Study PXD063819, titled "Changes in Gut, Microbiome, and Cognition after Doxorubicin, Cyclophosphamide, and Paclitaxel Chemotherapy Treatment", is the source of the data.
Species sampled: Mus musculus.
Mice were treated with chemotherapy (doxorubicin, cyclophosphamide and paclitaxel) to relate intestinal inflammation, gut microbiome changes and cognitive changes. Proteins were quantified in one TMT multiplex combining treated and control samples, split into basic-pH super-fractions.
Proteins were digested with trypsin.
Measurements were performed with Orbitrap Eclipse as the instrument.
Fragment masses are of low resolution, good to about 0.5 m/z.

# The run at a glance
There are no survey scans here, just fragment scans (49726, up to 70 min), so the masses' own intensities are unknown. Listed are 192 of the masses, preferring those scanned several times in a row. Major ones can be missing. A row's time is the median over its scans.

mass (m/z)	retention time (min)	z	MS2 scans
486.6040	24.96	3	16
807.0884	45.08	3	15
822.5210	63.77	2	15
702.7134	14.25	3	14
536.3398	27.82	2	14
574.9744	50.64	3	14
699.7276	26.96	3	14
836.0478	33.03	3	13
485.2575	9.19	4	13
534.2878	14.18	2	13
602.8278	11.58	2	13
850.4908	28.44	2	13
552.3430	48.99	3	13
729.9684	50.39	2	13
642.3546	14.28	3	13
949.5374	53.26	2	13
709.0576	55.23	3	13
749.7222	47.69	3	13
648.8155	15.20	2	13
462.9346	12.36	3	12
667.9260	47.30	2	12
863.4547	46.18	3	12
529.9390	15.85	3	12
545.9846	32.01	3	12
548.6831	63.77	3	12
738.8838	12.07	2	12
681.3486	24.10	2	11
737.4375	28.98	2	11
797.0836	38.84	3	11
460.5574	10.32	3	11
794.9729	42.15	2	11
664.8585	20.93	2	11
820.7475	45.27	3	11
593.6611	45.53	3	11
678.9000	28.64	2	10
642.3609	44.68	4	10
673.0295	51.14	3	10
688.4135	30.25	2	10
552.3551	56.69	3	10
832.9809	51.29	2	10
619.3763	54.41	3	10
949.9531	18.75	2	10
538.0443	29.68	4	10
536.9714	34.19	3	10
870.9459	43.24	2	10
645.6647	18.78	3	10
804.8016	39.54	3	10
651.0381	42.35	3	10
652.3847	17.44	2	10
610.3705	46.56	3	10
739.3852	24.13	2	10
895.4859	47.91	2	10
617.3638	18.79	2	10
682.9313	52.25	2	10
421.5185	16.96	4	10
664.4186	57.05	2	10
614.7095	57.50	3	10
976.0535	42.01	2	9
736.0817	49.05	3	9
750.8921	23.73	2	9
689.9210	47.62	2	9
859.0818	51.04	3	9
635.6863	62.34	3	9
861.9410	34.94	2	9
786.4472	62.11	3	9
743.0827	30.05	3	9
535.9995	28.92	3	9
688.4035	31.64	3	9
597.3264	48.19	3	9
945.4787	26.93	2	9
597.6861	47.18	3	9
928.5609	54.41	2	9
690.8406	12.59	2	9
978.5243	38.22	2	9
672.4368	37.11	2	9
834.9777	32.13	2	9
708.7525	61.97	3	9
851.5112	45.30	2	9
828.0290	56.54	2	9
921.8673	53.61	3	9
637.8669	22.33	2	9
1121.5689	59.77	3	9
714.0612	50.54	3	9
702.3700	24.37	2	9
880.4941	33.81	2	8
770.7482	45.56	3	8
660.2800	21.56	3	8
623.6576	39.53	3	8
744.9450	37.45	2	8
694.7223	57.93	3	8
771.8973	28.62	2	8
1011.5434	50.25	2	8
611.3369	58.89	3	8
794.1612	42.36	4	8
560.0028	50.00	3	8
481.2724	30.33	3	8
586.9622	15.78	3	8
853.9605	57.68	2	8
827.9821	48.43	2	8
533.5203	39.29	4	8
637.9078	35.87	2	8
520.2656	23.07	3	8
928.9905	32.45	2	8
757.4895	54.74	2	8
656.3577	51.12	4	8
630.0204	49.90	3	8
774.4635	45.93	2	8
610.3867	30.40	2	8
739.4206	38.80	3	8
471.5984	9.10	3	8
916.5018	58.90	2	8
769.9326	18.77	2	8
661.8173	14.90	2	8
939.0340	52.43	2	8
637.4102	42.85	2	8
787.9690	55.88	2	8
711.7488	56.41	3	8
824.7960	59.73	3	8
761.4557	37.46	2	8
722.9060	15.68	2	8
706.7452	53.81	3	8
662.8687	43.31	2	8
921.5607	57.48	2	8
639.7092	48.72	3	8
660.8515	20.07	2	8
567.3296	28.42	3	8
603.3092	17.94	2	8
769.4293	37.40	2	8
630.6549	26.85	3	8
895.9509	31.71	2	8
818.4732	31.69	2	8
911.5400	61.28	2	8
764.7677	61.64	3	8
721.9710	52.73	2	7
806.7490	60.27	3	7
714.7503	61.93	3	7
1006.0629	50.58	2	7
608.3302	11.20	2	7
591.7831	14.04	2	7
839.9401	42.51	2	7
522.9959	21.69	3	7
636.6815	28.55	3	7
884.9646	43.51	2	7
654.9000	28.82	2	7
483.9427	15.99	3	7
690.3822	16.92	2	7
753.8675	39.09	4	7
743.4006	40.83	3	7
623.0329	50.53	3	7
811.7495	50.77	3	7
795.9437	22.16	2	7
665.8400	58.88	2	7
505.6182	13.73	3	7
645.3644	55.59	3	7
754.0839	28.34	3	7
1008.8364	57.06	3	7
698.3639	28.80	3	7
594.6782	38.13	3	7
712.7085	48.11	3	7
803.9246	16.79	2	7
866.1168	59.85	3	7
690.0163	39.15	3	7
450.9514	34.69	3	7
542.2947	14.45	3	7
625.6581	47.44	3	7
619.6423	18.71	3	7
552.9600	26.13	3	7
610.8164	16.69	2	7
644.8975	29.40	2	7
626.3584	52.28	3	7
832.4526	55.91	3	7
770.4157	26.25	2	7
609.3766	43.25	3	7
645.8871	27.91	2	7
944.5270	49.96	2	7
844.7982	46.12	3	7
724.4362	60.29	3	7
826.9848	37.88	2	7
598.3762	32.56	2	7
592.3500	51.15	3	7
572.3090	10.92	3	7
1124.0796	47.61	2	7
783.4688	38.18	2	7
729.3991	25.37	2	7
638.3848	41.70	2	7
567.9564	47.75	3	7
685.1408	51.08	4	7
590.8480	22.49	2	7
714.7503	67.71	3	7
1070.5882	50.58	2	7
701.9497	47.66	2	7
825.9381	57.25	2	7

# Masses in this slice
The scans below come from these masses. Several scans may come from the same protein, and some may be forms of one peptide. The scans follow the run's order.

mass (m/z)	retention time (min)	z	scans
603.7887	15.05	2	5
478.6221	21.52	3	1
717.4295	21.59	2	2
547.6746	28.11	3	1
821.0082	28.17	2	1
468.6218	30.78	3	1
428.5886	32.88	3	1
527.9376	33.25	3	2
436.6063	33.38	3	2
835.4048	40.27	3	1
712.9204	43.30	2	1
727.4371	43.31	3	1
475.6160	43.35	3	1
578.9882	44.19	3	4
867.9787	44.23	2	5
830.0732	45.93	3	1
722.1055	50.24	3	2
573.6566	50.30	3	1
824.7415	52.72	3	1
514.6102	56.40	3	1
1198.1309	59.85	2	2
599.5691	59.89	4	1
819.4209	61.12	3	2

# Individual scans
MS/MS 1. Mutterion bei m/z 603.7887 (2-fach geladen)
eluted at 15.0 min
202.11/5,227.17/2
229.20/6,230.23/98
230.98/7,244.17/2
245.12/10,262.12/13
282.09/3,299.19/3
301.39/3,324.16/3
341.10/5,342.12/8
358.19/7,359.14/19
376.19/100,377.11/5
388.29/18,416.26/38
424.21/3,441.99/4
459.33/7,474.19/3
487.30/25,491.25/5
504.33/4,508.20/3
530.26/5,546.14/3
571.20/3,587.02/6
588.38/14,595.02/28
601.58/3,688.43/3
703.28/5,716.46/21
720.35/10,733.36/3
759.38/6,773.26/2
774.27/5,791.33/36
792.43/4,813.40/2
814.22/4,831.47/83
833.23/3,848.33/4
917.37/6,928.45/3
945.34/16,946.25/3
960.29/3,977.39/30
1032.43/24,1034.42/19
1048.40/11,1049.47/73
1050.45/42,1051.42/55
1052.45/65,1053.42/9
Call: (tmt)-WADNDNSR
Confidence in the match: 98%
Not ruled out: none in contention
From: Glutamyl aminopeptidase (Enpep, P16406)
What each peak is: y3 = 376.19 | b5 = 831.47 | b1 = 416.26 | y7 = 791.33 | prec-H2O(2+) = 595.02 | b2 = 487.30 | b7 = 1032.43 | b4 = 716.46 | y3-NH3 = 359.14 | a1 = 388.29 | b6 = 945.34 | y2 = 262.12 | y6 = 720.35 | y2-NH3 = 245.12 | y3-H2O = 358.19 | a2 = 459.33 | y4 = 491.25 | y7-NH3 = 774.27 | y3+i = 377.11 | y6-NH3 = 703.28 | y7+i = 792.43 | y4-NH3 = 474.19 | b6+i = 946.25 | b6-NH3 = 928.45 | b5-H2O = 813.40 | y7-H2O = 773.26 | y2-H2O = 244.17

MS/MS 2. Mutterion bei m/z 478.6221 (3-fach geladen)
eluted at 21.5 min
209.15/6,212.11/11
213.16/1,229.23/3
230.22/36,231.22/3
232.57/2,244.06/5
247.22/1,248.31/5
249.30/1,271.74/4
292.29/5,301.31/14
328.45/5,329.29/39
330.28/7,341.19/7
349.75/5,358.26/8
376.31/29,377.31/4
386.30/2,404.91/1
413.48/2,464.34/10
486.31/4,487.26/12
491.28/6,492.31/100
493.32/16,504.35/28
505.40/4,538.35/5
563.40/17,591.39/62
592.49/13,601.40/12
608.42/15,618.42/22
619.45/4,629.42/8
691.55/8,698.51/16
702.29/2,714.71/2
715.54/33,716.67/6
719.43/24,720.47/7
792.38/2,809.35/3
Call: (tmt)-VYVQPNQK(tmt)
Confidence in the match: 99%
Not ruled out: none in contention
From: Glutamyl aminopeptidase (Enpep, P16406)
What each peak is: b2 = 492.31 | b3 = 591.39 | b1 = 329.29 | y4 = 715.54 | y1 = 376.31 | y2 = 504.35 | b4 = 719.43 | y3 = 618.42 | a3 = 563.40 | b2+i = 493.32 | a1 = 301.31 | b3+i = 592.49 | y2-NH3 = 487.26 | y3-NH3 = 601.40 | a2 = 464.34 | y4(2+) or y1-H2O = 358.26 | b4+i = 720.47 | y4+i = 716.67 | y2+i = 505.40 | y3+i = 619.45 | y2-H2O = 486.31 | y1+i = 377.31

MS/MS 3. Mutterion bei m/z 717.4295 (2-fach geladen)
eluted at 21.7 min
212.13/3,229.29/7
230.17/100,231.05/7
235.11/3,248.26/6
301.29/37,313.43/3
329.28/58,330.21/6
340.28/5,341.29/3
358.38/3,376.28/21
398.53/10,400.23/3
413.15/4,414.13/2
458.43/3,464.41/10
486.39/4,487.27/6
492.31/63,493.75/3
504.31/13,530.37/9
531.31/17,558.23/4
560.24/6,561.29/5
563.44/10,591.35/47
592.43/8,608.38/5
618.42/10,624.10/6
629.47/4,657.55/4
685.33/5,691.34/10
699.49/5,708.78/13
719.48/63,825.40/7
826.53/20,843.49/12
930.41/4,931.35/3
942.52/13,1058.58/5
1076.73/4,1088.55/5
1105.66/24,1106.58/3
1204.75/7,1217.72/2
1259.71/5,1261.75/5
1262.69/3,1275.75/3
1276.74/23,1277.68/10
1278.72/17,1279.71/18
The same neutral mass as scan 2, at another charge and at about the same time. The peaks in common include that scan's b1, b2, b3, b4, y1, y2 and y3.
Call: (tmt)-VYVQPNQK(tmt)
Confidence in the match: 99%
Not ruled out: none in contention
From: Glutamyl aminopeptidase (Enpep, P16406)
What each peak is: b4 = 719.48 | b2 = 492.31 | b1 = 329.28 | b3 = 591.35 | a1 = 301.29 | y7 = 1105.66 | y1 = 376.28 | y5-NH3 = 826.53 | y6 = 942.52 | y2 = 504.31 | y5 = 843.49 | y3 = 618.42 | a3 = 563.44 | a4 = 691.34 | a2 = 464.41 | b3+i = 592.43 | y2-NH3 = 487.27 | b7 = 1058.58 | y7-NH3 = 1088.55 | y2-H2O = 486.39 | b6 = 930.41 | y7+i = 1106.58 | b6+i = 931.35

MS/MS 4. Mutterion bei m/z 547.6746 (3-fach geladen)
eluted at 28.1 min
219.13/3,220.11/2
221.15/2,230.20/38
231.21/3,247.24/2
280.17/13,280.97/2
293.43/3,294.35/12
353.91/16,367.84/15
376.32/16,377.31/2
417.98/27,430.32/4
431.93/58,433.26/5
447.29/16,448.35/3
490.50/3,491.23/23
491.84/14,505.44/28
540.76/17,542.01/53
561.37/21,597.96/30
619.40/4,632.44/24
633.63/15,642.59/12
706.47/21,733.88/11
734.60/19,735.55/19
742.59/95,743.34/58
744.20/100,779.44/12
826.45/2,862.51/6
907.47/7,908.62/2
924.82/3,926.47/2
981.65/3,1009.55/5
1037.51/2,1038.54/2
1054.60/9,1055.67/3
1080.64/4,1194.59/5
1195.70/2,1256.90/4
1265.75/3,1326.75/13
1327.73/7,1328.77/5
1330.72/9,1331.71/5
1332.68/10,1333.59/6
Call: (tmt)-K(tmt)FQFANAK(tmt)
Confidence in the match: 99%
Not ruled out: none in contention
From: Glutamyl aminopeptidase (Enpep, P16406)
What each peak is: b3(2+) = 431.93 | prec-H2O(3+) = 542.01 | b6(2+) = 597.96 | b4(2+) = 505.44 | y4 = 632.44 | y3 = 561.37 | a2 = 706.47 | b2 = 734.60 | b5(2+) = 540.76 | y2 = 447.29 | y1 = 376.32 | b2(2+) = 367.84 | b1(2+) = 294.35 | y5 = 779.44 | y7 = 1054.60 | y6 = 907.47 | b3 = 862.51 | b6 = 1194.59 | b4 = 1009.55 | y2-NH3 = 430.32 | b5 = 1080.64 | y2+i = 448.35 | y7+i = 1055.67 | b7 = 1265.75 | y6+i = 908.62 | b6+i = 1195.70 | y1+i = 377.31

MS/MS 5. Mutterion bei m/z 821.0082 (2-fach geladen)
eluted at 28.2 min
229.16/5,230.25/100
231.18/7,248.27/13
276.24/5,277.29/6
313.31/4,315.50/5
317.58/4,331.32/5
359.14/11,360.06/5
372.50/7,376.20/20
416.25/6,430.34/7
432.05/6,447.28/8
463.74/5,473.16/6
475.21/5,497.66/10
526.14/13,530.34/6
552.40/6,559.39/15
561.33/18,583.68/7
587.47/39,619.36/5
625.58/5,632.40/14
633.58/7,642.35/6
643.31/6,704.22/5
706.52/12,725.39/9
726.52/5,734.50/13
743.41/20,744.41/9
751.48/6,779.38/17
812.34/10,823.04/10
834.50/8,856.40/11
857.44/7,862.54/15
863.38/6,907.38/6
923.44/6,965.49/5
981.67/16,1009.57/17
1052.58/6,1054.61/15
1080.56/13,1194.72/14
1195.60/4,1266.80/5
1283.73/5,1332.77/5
The same neutral mass as scan 4, at another charge and at about the same time. The peaks in common include scan 4's b5, b6, y1, y2, y3, y4, y5 and y7.
Call: (tmt)-K(tmt)FQFANAK(tmt)
Confidence in the match: 99%
Not ruled out: none in contention
From: Glutamyl aminopeptidase (Enpep, P16406)
What each peak is: b1 = 587.47 | y1 = 376.20 | y3 = 561.33 | b4 = 1009.57 | y5 = 779.38 | b3 = 862.54 | a1 = 559.39 | y7 = 1054.61 | y4 = 632.40 | b6 = 1194.72 | b5 = 1080.56 | b2 = 734.50 | a2 = 706.52 | y1-NH3 = 359.14 | y2 = 447.28 | a3 = 834.50 | y4+i = 633.58 | y2-NH3 = 430.34 | b3+i = 863.38 | b6+i = 1195.60

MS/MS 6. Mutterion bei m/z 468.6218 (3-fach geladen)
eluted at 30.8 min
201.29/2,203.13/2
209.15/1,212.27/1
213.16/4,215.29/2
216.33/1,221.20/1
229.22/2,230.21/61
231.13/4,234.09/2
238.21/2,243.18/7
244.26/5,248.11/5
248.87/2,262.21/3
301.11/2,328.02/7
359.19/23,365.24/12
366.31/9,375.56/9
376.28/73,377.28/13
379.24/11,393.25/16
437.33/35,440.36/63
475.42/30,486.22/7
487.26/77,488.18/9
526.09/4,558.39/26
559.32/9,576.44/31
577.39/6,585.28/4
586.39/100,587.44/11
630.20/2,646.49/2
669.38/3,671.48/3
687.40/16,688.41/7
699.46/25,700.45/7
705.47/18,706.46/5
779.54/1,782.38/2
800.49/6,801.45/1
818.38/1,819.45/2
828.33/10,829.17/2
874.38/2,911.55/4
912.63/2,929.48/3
Call: (tmt)-EQVLETVK(tmt)
Confidence in the match: 99%
Not ruled out: none in contention
From: Glutamyl aminopeptidase (Enpep, P16406)
What each peak is: b3 = 586.39 | b2 = 487.26 | y1 = 376.28 | y3 = 576.44 | y2 = 475.42 | a3 or y3-H2O = 558.39 | b4 = 699.46 | b1 = 359.19 | y4 = 705.47 | y1+i = 377.28 | b3+i = 587.44 | b2+i = 488.18 | b4+i = 700.45 | y3+i = 577.39 | y4+i = 706.46 | b6-H2O = 911.55 | b6 = 929.48 | b6-H2O+i = 912.63

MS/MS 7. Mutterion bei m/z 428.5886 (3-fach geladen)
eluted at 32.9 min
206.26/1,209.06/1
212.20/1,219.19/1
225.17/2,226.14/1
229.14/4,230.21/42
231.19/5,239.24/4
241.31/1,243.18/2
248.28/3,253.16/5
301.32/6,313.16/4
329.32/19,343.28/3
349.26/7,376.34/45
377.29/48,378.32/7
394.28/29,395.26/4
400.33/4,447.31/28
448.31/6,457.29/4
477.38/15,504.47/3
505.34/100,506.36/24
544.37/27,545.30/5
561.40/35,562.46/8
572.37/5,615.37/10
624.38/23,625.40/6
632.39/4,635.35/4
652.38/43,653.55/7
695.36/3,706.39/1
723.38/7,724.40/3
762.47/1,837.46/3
Compared with scan 5, the neutral mass is about 357.26 Da lighter. Recurring here: scan 5's y1, y2, y3 and y4. Shifted by that mass: scan 5's b2 to 377.29 (b1 here), b3 to 505.34 (b2 here), b4 to 652.38 (b3 here), b5 to 723.38 (b4 here), b6 to 837.46 (b5 here).
Call: (tmt)-FQFANAK(tmt)
Confidence in the match: 99%
Not ruled out: none in contention
From: Glutamyl aminopeptidase (Enpep, P16406)
What each peak is: b2 = 505.34 | b1 = 377.29 | y1 = 376.34 | b3 = 652.38 | y3 = 561.40 | y2 = 447.31 | y3-NH3 = 544.37 | b2+i = 506.36 | a3 = 624.38 | a2 = 477.38 | y4-NH3 = 615.37 | y3+i = 562.46 | b1+i = 378.32 | b3+i = 653.55 | b4 = 723.38 | a1 = 349.26 | y2+i = 448.31 | y3-NH3+i = 545.30 | b3-NH3 = 635.35 | y4 = 632.39 | b5 = 837.46 | b4+i = 724.40

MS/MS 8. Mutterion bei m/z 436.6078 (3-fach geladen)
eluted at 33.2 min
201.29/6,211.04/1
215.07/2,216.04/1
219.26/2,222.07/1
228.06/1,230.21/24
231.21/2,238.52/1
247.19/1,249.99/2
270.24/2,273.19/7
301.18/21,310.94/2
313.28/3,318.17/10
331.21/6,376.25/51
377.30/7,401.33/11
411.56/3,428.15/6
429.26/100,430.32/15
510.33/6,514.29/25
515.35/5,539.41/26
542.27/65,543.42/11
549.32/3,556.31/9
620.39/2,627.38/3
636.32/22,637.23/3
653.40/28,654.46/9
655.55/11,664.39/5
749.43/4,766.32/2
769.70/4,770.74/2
Call: (tmt)-AQLLNYK(tmt)
Confidence in the match: 99%
Not ruled out: none in contention
From: Glutamyl aminopeptidase (Enpep, P16406)
What each peak is: b2 = 429.26 | b3 = 542.27 | y1 = 376.25 | y3 = 653.40 | y2 = 539.41 | a3 = 514.29 | y3-NH3 = 636.32 | b1 = 301.18 | b2+i = 430.32 | a2 = 401.33 | b3+i = 543.42 | b4 = 655.55 | y3+i = 654.46 | y1+i = 377.30 | a1 = 273.19 | y3-NH3+i = 637.23

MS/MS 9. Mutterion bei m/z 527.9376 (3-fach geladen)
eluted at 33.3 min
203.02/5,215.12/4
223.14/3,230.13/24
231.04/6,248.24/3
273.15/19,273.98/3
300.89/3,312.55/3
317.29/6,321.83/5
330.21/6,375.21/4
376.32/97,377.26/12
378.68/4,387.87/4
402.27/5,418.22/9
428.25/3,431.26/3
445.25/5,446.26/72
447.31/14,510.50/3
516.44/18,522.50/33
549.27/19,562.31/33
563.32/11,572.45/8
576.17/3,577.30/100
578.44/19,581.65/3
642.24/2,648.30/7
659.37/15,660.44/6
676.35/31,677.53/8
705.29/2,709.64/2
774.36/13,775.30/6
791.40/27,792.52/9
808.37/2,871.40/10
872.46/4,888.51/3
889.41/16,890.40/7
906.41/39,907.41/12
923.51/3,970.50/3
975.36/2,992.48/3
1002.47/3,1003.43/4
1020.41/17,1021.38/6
Call: (tmt)-SEMVDDNWK(tmt)
Confidence in the match: 99%
Not ruled out: none in contention
From: Glutamyl aminopeptidase (Enpep, P16406)
What each peak is: b3 = 577.30 | y1 = 376.32 | b2 = 446.26 | y5 or b6 = 906.41 | y2 = 562.31 | y3 or b4 = 676.35 | y4 or b5 = 791.40 | b3+i = 578.44 | a3 = 549.27 | b7 = 1020.41 | y5-NH3 = 889.41 | y3-NH3 = 659.37 | b2+i = 447.31 | y4-NH3 = 774.36 | y1+i = 377.26 | y2+i = 563.32 | a2 = 418.22 | y5-NH3+i = 890.40 | y3-NH3+i = 660.44 | y4-NH3+i = 775.30 | b7+i = 1021.38 | b1 = 317.29 | b7-NH3 = 1003.43 | b2-H2O = 428.25 | b7-H2O = 1002.47

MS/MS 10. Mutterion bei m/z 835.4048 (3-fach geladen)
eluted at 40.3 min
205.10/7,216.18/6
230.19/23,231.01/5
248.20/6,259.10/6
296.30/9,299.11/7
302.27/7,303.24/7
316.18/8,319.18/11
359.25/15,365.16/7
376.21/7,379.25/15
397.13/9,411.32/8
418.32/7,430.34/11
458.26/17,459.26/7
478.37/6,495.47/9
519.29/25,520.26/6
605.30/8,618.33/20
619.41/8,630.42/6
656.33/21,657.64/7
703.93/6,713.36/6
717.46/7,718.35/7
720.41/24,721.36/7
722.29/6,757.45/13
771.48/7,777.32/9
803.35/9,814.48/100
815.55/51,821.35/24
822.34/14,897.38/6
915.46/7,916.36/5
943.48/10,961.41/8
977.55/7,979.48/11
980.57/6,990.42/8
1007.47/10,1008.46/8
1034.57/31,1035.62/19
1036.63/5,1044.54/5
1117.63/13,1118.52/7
Call: (tmt)-EVM(ox)DTWTSQM(ox)GYPVVTVSGR
Confidence in the match: 99%
Not ruled out: none in contention
From: Glutamyl aminopeptidase (Enpep, P16406)
What each peak is: y8 = 814.48 | y8+i = 815.55 | y10 = 1034.57 | y5 = 519.29 | b5 = 821.35 | b4 = 720.41 | y6 = 618.33 | y10+i = 1035.62 | b2 = 458.26 | b1 = 359.25 | b5+i = 822.34 | a6 = 979.48 | y3 = 319.18 | a2 = 430.34 | b6 = 1007.47 | b5-H2O = 803.35 | b5(2+) = 411.32 | y6+i = 619.41 | b3 = 605.30 | y7 = 717.46 | y4 = 418.32 | y9 = 977.55 | b4+i = 721.36 | y5+i = 520.26

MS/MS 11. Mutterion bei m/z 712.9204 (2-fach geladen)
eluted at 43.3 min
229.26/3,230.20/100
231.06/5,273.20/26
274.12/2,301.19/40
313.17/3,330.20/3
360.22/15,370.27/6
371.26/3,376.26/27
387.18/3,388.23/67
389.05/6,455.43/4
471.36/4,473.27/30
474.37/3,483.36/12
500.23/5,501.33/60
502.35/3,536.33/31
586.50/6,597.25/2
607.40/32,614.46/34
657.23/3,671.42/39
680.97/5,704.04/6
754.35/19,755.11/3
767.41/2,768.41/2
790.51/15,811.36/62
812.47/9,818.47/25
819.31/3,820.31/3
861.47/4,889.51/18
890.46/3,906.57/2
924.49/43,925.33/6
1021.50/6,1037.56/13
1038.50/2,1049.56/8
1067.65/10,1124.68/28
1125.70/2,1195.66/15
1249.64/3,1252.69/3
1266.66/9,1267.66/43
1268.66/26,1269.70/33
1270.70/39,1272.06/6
Call: (tmt)-ASILGFAC(cam)K(tmt)
Confidence in the match: 99%
Not ruled out: none in contention
From: Glutamyl aminopeptidase (Enpep, P16406)
What each peak is: b2 = 388.23 | y5 = 811.36 | b3 = 501.33 | y6 = 924.49 | b1 = 301.19 | b5 = 671.42 | b4 = 614.46 | y3 = 607.40 | y2 = 536.33 | a3 = 473.27 | y8 = 1124.68 | y1 = 376.26 | a1 = 273.20 | b6 = 818.47 | y4 = 754.35 | b7 = 889.51 | a6 = 790.51 | a2 = 360.22 | y7 = 1037.56 | b3-H2O = 483.36 | y5+i = 812.47 | b8 = 1049.56 | a4 = 586.50 | b2-H2O = 370.27 | prec-H2O(2+) = 704.04 | y6+i = 925.33 | b2+i = 389.05 | b6+i = 819.31 | b3+i = 502.35 | b7+i = 890.46 | y7+i = 1038.50 | y6-H2O = 906.57 | y8+i = 1125.70

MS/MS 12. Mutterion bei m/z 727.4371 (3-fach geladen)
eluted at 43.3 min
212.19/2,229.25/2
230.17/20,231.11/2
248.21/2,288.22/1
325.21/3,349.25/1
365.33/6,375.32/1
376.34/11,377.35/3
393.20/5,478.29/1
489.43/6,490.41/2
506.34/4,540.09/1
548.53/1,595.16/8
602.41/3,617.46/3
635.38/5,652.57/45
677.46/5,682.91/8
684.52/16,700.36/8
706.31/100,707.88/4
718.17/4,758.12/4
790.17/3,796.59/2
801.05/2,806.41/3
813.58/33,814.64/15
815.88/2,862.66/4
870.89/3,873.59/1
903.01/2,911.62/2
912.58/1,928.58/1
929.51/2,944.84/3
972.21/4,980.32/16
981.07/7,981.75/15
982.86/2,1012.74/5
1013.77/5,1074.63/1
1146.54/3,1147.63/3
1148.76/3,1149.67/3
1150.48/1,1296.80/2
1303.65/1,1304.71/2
Call: (tmt)-YLEM(ox)LK(tmt)DPNIIK(tmt)
Confidence in the match: 99%
Not ruled out: none in contention
From: Glutamyl aminopeptidase (Enpep, P16406)
What each peak is: y5 = 813.58 | b7(2+) = 684.52 | y5+i = 814.64 | y1 = 376.34 | y8(2+) = 700.36 | y2 = 489.43 | a1 = 365.33 | b3 = 635.38 | b1 = 393.20 | b2 = 506.34 | y3 = 602.41 | y1+i = 377.35 | b9(2+) = 790.17 | b3-H2O = 617.46 | y5-NH3 = 796.59 | y2+i = 490.41 | b11(2+) = 903.01 | y6 = 928.58

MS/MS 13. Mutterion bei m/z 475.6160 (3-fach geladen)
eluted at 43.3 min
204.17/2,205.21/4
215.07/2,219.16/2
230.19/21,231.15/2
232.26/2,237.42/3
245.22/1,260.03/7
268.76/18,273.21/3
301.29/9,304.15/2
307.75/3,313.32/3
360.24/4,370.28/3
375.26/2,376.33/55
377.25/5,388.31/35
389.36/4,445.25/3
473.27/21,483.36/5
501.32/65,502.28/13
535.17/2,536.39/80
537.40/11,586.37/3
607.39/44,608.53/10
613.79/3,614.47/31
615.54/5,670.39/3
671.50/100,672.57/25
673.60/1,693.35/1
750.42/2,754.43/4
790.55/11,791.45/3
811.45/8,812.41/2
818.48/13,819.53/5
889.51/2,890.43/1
The same neutral mass as scan 11, at another charge and at about the same time. Shared peaks include that scan's b4, b5, b6, y1, y2, y3, y4 and y5.
Call: (tmt)-ASILGFAC(cam)K(tmt)
Confidence in the match: 99%
Not ruled out: none in contention
From: Glutamyl aminopeptidase (Enpep, P16406)
What each peak is: b5 = 671.50 | y2 = 536.39 | b3 = 501.32 | y1 = 376.33 | y3 = 607.39 | b2 = 388.31 | b4 = 614.47 | b5+i = 672.57 | a3 = 473.27 | y2(2+) = 268.76 | b3+i = 502.28 | b6 = 818.48 | y2+i = 537.40 | a6 = 790.55 | y3+i = 608.53 | b1 = 301.29 | y5 = 811.45 | b6+i = 819.53 | b3-H2O = 483.36 | b4+i = 615.54 | y1+i = 377.25 | y4 = 754.43 | b2+i = 389.36 | a2 = 360.24 | a1 = 273.21 | b4(2+) = 307.75 | b7(2+) = 445.25 | b2-H2O = 370.28 | y5+i = 812.41

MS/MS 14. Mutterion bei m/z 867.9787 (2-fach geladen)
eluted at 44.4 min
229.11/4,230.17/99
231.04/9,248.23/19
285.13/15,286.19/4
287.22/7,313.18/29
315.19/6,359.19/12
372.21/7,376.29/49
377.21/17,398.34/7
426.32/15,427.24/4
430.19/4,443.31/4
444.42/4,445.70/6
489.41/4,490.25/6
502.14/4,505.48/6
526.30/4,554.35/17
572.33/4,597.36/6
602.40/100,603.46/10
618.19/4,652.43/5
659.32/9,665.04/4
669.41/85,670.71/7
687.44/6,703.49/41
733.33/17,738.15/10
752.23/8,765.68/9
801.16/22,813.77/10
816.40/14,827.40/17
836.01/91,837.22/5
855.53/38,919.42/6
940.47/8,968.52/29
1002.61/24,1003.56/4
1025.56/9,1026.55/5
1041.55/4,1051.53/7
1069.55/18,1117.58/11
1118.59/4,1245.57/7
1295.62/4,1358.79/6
Call: (tmt)-M(ox)LQDWITPEK(tmt)
Confidence in the match: 99%
Not ruled out: none in contention
From: Glutamyl aminopeptidase (Enpep, P16406)
What each peak is: y3 = 602.40 | y1 = 376.29 | y4 = 703.49 | y6 = 1002.61 | b1 = 377.21 | b4 = 733.33 | y5 = 816.40 | y1-NH3 = 359.19 | y7 = 1117.58 | y3+i = 603.46 | y8 = 1245.57 | b5 = 919.42 | b2 = 490.25 | y9 = 1358.79 | y7+i = 1118.59 | y6+i = 1003.56

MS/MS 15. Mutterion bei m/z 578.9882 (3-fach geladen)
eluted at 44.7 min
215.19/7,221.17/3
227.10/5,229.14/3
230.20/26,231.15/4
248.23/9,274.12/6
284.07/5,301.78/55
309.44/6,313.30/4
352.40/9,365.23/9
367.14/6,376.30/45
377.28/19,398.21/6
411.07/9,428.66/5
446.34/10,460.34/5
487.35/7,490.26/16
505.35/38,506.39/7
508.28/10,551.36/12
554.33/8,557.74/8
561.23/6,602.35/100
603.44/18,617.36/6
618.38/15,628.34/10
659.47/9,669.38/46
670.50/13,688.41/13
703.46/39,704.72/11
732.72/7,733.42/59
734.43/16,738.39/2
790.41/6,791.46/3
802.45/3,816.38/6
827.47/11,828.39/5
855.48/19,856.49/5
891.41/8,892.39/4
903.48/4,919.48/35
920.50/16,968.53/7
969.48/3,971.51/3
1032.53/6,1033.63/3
Same neutral mass as scan 14, at another charge and at about the same time. The peaks in common include that scan's b2, b4, b5, y1, y3 and y4.
Call: (tmt)-M(ox)LQDWITPEK(tmt)
Confidence in the match: 99%
Not ruled out: none in contention
From: Glutamyl aminopeptidase (Enpep, P16406)
What each peak is: y3 = 602.35 | b4 = 733.42 | y3(2+) = 301.78 | y1 = 376.30 | y4 = 703.46 | y2 = 505.35 | b5 = 919.48 | y3+i = 603.44 | b4+i = 734.43 | b5+i = 920.50 | b2 = 490.26 | b3 = 618.38 | y4(2+) = 352.40 | y2+i = 506.39 | y2-H2O = 487.35 | b6 = 1032.53 | b5(2+) = 460.34 | b6+i = 1033.63

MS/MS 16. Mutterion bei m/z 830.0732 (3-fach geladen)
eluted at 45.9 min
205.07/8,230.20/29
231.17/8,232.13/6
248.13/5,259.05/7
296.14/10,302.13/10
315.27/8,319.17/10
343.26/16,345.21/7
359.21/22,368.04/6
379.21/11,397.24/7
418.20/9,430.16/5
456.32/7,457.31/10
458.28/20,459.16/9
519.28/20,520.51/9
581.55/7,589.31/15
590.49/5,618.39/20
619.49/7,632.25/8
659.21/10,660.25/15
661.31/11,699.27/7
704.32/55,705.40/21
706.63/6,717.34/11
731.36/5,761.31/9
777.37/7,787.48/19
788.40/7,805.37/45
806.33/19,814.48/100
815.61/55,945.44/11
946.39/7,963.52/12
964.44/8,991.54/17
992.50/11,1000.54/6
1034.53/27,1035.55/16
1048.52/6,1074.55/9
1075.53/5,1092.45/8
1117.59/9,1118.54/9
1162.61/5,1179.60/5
Against scan 10, this peptide measures about 15.99 Da lighter. The peaks in common include that scan's b2, y3, y4, y5, y6, y7, y8 and y10. Shifted by that mass: that scan's b3 to 589.31, b4 to 704.32, b5 to 805.37, b6 to 991.54.
Call: (tmt)-EVMDTWTSQM(ox)GYPVVTVSGR
Confidence in the match: 99%
Not ruled out: none in contention
From: Glutamyl aminopeptidase (Enpep, P16406)
What each peak is: y8 = 814.48 | b4 = 704.32 | y8+i = 815.61 | b5 = 805.37 | y10 = 1034.53 | b1 = 359.21 | b4+i = 705.40 | b2 = 458.28 | y5 = 519.28 | y6 = 618.39 | b5+i = 806.33 | b6 = 991.54 | y10+i = 1035.55 | b3 = 589.31 | a6 = 963.52 | b6+i = 992.50 | y7 = 717.34 | y3 = 319.17 | y3-NH3 = 302.13 | y4 = 418.20 | b7-H2O = 1074.55 | b7 = 1092.45 | a5 = 777.37 | y6+i = 619.49 | b3+i = 590.49 | b7-H2O+i = 1075.53 | b8 = 1179.60

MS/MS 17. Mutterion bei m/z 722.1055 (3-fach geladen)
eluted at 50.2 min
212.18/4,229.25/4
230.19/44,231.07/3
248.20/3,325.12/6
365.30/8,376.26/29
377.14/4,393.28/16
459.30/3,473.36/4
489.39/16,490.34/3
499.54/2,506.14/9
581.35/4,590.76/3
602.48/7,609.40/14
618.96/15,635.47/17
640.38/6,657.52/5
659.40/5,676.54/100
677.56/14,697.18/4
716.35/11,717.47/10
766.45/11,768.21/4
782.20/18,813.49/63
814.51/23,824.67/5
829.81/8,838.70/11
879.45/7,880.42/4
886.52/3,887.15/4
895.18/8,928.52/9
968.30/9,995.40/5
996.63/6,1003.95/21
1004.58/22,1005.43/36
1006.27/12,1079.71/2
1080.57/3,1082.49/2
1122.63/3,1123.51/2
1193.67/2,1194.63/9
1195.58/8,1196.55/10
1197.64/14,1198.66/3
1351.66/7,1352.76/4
Compared with scan 12, the neutral mass is about 15.99 Da lighter. The peaks in common include that scan's b1, b2, b3, y1, y2, y3, y5 and y6. Moved by the same mass, divided by the ion's charge: scan 12's b7(2+) to 676.54, b9(2+) to 782.20, b11(2+) to 895.18.
Call: (tmt)-YLEMLK(tmt)DPNIIK(tmt)
Confidence in the match: 99%
Not ruled out: none in contention
From: Glutamyl aminopeptidase (Enpep, P16406)
What each peak is: b7(2+) = 676.54 | y5 = 813.49 | y1 = 376.26 | y5+i = 814.51 | b9(2+) = 782.20 | b3 = 635.47 | b1 = 393.28 | y2 = 489.39 | b6(2+) = 618.96 | b10(2+) = 838.70 | b4 = 766.45 | y6 = 928.52 | b2 = 506.14 | b11(2+) = 895.18 | a1 = 365.30 | b5 = 879.45 | y3 = 602.48 | b7 = 1351.66 | y1+i = 377.14 | b5+i = 880.42 | b7+i = 1352.76 | y2+i = 490.34

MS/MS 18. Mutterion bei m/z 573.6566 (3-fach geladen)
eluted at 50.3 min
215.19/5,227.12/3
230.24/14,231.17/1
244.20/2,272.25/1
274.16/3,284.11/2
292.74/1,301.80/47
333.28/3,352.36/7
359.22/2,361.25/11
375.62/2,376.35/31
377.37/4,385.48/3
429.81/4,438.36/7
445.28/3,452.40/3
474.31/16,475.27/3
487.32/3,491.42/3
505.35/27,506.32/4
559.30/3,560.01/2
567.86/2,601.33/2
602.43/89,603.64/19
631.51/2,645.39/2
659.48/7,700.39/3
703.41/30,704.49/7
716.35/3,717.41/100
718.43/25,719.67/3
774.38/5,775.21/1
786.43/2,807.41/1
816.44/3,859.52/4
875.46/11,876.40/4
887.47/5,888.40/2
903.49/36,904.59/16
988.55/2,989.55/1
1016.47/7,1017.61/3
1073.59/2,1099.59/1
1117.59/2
Against scan 15, the neutral mass is about 15.99 Da lighter. The peaks in common include scan 15's y1, y2, y4 and y4(2+). Moved by the same mass, divided by the ion's charge: that scan's b2 to 474.31, b4 to 717.41, b5 to 903.49, b5(2+) to 452.40, b6 to 1016.47.
Call: (tmt)-MLQDWITPEK(tmt)
Confidence in the match: 99%
Not ruled out: none in contention
From: Glutamyl aminopeptidase (Enpep, P16406)
What each peak is: b4 = 717.41 | y3 or b3 = 602.43 | y3(2+) or b3(2+) = 301.80 | b5 = 903.49 | y1 = 376.35 | y4 = 703.41 | y2 = 505.35 | b4+i = 718.43 | b5+i = 904.59 | b2 = 474.31 | b1 = 361.25 | a5 = 875.46 | y4(2+) = 352.36 | y4+i = 704.49 | b6 = 1016.47 | y2+i = 506.32 | y1+i = 377.37 | a1 = 333.28 | y2-H2O = 487.32 | b2+i = 475.27 | y5 = 816.44 | b4-NH3 = 700.39 | b6+i = 1017.61 | b5(2+) = 452.40

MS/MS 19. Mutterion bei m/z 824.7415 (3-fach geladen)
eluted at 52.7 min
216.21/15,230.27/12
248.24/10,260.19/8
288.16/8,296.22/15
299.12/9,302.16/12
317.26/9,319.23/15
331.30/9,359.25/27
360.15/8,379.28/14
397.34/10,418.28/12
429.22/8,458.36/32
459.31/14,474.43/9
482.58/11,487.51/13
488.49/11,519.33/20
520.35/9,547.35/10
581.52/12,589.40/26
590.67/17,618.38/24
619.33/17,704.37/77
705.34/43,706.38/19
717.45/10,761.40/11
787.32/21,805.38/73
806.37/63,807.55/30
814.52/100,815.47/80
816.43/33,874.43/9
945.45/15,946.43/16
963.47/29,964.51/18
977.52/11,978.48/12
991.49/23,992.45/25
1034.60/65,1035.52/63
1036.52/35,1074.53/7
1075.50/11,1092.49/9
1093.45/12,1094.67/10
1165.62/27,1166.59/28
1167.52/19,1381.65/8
Compared with scan 16, this peptide measures about 16.00 Da lighter. Recurring here: scan 16's b7, y3, y4, y5, y6, y7, y8 and y10.
Call: (tmt)-EVMDTWTSQMGYPVVTVSGR
Confidence in the match: 99%
Not ruled out: none in contention
From: Glutamyl aminopeptidase (Enpep, P16406)
What each peak is: y8 = 814.52 | b4 = 704.37 | b5 = 805.38 | y10 = 1034.60 | b4+i = 705.34 | b2 = 458.36 | a6 = 963.47 | b1 = 359.25 | y11 = 1165.62 | b3 = 589.40 | y6 = 618.38 | b6 = 991.49 | b5-H2O = 787.32 | y5 = 519.33 | y3 = 319.23 | y4 = 418.28 | y3-NH3 = 302.16 | y9 or b15(2+) = 977.52 | y7 = 717.45 | b7 = 1092.49 | a1 = 331.30 | y5+i = 520.35 | b1+i = 360.15 | y5(2+) = 260.19 | b7-H2O = 1074.53

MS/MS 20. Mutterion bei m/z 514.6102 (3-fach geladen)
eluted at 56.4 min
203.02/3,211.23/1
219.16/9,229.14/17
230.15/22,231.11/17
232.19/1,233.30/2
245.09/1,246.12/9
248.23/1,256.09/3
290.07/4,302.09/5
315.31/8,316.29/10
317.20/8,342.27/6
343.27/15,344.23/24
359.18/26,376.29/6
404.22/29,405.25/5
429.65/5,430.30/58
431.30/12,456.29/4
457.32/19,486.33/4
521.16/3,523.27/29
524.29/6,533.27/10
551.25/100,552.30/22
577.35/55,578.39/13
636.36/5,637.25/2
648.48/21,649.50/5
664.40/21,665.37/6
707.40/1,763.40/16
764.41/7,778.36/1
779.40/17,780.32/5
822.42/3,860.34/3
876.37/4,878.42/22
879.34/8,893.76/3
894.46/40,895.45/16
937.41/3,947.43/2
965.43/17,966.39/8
Call: (tmt)-SSFIDDAFALAR
Confidence in the match: 99%
Not ruled out: none in contention
From: Glutamyl aminopeptidase (Enpep, P16406)
What each peak is: b3 = 551.25 | y4 = 430.30 | y5 = 577.35 | b6 = 894.46 | b2 = 404.22 | a3 = 523.27 | y3 = 359.18 | b3+i = 552.30 | y8 = 878.42 | y6 = 648.48 | b4 = 664.40 | b7 = 965.43 | b5 = 779.40 | y2-NH3 = 229.14 | y7 = 763.40 | b6+i = 895.45 | y5+i = 578.39 | y4+i = 431.30 | b3-H2O = 533.27 | y2 = 246.12 | y8+i = 879.34 | b7+i = 966.39 | b1 = 317.20 | y7+i = 764.41 | b4+i = 665.37 | a2 = 376.29 | y3-NH3 = 342.27 | b2+i = 405.25 | a4 = 636.36 | y6+i = 649.50 | b5+i = 780.32 | b7-H2O = 947.43

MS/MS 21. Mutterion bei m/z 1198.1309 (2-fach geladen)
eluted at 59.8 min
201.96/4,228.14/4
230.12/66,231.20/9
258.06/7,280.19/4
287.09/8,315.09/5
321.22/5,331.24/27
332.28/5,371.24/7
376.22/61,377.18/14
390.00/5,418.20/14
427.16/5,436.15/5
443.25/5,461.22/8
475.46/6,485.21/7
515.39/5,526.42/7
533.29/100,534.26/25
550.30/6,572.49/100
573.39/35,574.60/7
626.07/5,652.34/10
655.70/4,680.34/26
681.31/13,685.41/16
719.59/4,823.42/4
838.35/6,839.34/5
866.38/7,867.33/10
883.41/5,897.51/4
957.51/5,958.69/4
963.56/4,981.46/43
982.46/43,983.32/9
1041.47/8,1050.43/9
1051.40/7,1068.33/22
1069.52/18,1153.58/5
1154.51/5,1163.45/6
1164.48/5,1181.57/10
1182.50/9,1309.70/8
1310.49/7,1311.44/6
Call: (tmt)-TSDFWDSLQEASNLPVK(tmt)
Confidence in the match: 99%
Not ruled out: none in contention
From: Glutamyl aminopeptidase (Enpep, P16406)
What each peak is: y3 = 572.49 | b3 = 533.29 | y1 = 376.22 | b6 = 981.46 | y3+i = 573.39 | b1 = 331.24 | b4 = 680.34 | b3+i = 534.26 | b7 = 1068.33 | b7+i = 1069.52 | y4 = 685.41 | y1+i = 377.18 | b2 = 418.20 | b4+i = 681.31 | b8 = 1181.57 | a4 = 652.34 | b7-H2O = 1050.43 | b8+i = 1182.50 | b9 = 1309.70 | b5 = 866.38 | b7-H2O+i = 1051.40 | y2 = 475.46 | a5 = 838.35 | b8-H2O = 1163.45 | a8 = 1153.58 | y7 = 957.51 | b3-H2O = 515.39 | b8-H2O+i = 1164.48 | b6-H2O = 963.56

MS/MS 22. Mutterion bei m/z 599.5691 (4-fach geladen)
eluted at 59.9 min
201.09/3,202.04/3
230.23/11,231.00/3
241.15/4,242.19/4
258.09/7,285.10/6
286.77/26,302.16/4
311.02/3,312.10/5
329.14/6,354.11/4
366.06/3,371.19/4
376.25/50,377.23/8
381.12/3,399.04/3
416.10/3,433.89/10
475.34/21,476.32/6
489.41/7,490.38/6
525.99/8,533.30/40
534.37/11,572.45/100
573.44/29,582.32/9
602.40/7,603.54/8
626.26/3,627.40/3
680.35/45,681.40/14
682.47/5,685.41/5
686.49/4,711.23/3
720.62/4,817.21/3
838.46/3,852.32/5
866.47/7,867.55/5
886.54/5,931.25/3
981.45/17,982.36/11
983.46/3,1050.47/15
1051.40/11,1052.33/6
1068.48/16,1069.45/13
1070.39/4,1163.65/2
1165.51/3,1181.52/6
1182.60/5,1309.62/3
Same neutral mass as scan 21, in a different charge state and at about the same time. The peaks in common include that scan's b6, b7, b8, b9, y1, y2, y3 and y4.
Call: (tmt)-TSDFWDSLQEASNLPVK(tmt)
Confidence in the match: 99%
Not ruled out: none in contention
From: Glutamyl aminopeptidase (Enpep, P16406)
What each peak is: y3 = 572.45 | y1 = 376.25 | b4 = 680.35 | b3 = 533.30 | y3+i = 573.44 | y3(2+) = 286.77 | y2 = 475.34 | b6 = 981.45 | b7 = 1068.48 | b7-H2O = 1050.47 | b4+i = 681.40 | b7+i = 1069.45 | b3+i = 534.37 | b6+i = 982.36 | b7-H2O+i = 1051.40 | b5(2+) = 433.89 | b8-H2O(2+) = 582.32 | y1+i = 377.23 | b5 = 866.47 | b8 = 1181.52 | y2+i = 476.32 | y6 = 886.54 | b8+i = 1182.60 | y4 = 685.41 | b5+i = 867.55 | b9 = 1309.62 | a5 = 838.46

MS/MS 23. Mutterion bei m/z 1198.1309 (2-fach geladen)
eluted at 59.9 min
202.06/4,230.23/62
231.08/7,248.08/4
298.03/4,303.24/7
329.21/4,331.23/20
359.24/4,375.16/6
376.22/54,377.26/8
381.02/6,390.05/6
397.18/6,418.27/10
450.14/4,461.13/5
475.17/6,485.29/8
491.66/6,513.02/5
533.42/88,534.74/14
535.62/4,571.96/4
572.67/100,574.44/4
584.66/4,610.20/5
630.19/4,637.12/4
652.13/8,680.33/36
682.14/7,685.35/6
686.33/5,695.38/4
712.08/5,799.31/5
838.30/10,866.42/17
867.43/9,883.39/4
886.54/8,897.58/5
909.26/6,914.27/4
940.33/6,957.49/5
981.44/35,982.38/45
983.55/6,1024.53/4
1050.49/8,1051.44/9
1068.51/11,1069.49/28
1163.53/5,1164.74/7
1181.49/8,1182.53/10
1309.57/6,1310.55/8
Same precursor as scan 21 and at about the same time. Recurring here: that scan's b5, b6, b7, b8, b9, y1, y4 and y7.
Call: (tmt)-TSDFWDSLQEASNLPVK(tmt)
Confidence in the match: 99%
Not ruled out: none in contention
From: Glutamyl aminopeptidase (Enpep, P16406)
What each peak is: b3 = 533.42 | y1 = 376.22 | b4 = 680.33 | b6 = 981.44 | b1 = 331.23 | b5 = 866.42 | b7 = 1068.51 | b2 = 418.27 | a5 = 838.30 | b7-NH3 = 1051.44 | b5+i = 867.43 | b7-H2O = 1050.49 | y1+i = 377.26 | b8 = 1181.49 | y6 = 886.54 | a1 = 303.24 | y4 = 685.35 | b9 = 1309.57 | b8-H2O = 1163.53 | y7 = 957.49 | y1-NH3 = 359.24

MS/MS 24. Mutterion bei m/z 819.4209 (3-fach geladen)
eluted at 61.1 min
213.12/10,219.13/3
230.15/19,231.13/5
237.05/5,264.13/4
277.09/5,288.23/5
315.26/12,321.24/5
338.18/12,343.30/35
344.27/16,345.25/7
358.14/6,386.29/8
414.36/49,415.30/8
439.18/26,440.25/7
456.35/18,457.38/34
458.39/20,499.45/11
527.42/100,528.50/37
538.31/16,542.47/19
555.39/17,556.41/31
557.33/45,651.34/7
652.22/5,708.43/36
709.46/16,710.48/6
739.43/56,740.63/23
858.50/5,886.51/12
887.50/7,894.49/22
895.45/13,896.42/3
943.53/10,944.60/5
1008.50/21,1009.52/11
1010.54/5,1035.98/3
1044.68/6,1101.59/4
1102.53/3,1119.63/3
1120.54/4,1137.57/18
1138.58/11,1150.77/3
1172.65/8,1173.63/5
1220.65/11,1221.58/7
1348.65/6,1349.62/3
Call: (tmt)-IAIPDFGTGAM(ox)ENWGLVTYR
Confidence in the match: 99%
Not ruled out: none in contention
From: Glutamyl aminopeptidase (Enpep, P16406)
What each peak is: b3 = 527.42 | b5 = 739.43 | b2 = 414.36 | b3+i = 528.50 | y6 = 708.43 | b1 = 343.30 | y3 = 439.18 | y7 = 894.49 | y8 = 1008.50 | y9 = 1137.57 | y6+i = 709.46 | y4 = 538.31 | y7+i = 895.45 | b6 = 886.51 | y2 = 338.18 | a1 = 315.26 | a3 = 499.45 | y9+i = 1138.58 | b7 = 943.53 | b2+i = 415.30 | b10 = 1172.65 | a2 = 386.29 | y5 = 651.34 | y3+i = 440.25 | b6+i = 887.50 | b8 = 1044.68 | y2-NH3 = 321.24 | a6 = 858.50 | b10+i = 1173.63 | b7+i = 944.60 | y9-NH3 = 1120.54 | b9 = 1101.59 | y9-H2O = 1119.63 | b9+i = 1102.53

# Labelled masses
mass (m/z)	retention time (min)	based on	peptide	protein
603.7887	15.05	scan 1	(tmt)-WADNDNSR	Enpep
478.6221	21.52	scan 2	(tmt)-VYVQPNQK(tmt)	Enpep
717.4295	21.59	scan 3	(tmt)-VYVQPNQK(tmt)	Enpep
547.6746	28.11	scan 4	(tmt)-K(tmt)FQFANAK(tmt)	Enpep
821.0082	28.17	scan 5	(tmt)-K(tmt)FQFANAK(tmt)	Enpep
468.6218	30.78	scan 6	(tmt)-EQVLETVK(tmt)	Enpep
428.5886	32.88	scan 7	(tmt)-FQFANAK(tmt)	Enpep
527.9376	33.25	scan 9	(tmt)-SEMVDDNWK(tmt)	Enpep
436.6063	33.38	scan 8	(tmt)-AQLLNYK(tmt)	Enpep
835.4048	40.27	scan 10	(tmt)-EVM(ox)DTWTSQM(ox)GYPVVTVSGR	Enpep
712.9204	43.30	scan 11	(tmt)-ASILGFAC(cam)K(tmt)	Enpep
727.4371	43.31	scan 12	(tmt)-YLEM(ox)LK(tmt)DPNIIK(tmt)	Enpep
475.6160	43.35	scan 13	(tmt)-ASILGFAC(cam)K(tmt)	Enpep
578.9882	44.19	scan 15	(tmt)-M(ox)LQDWITPEK(tmt)	Enpep
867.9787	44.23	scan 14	(tmt)-M(ox)LQDWITPEK(tmt)	Enpep
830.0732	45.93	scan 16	(tmt)-EVMDTWTSQM(ox)GYPVVTVSGR	Enpep
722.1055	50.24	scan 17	(tmt)-YLEMLK(tmt)DPNIIK(tmt)	Enpep
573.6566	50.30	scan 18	(tmt)-MLQDWITPEK(tmt)	Enpep
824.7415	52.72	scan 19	(tmt)-EVMDTWTSQMGYPVVTVSGR	Enpep
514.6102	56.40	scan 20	(tmt)-SSFIDDAFALAR	Enpep
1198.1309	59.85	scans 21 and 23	(tmt)-TSDFWDSLQEASNLPVK(tmt)	Enpep
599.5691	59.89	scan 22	(tmt)-TSDFWDSLQEASNLPVK(tmt)	Enpep
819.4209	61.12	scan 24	(tmt)-IAIPDFGTGAM(ox)ENWGLVTYR	Enpep

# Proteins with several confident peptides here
- Scans 1, 2, 3, 4, 5, 6, 7, 8, 9, 10, 11, 12, 13, 14, 15, 16, 17, 18, 19, 20, 21, 22, 23 and 24: 14 peptides of Glutamyl aminopeptidase (Enpep, P16406). These scans cover residues 256-264, 301-308, 341-360, 480-489, 500-544, 577-584, 647-665, 737-745, 826-837 and 917-924 of its 945 residues.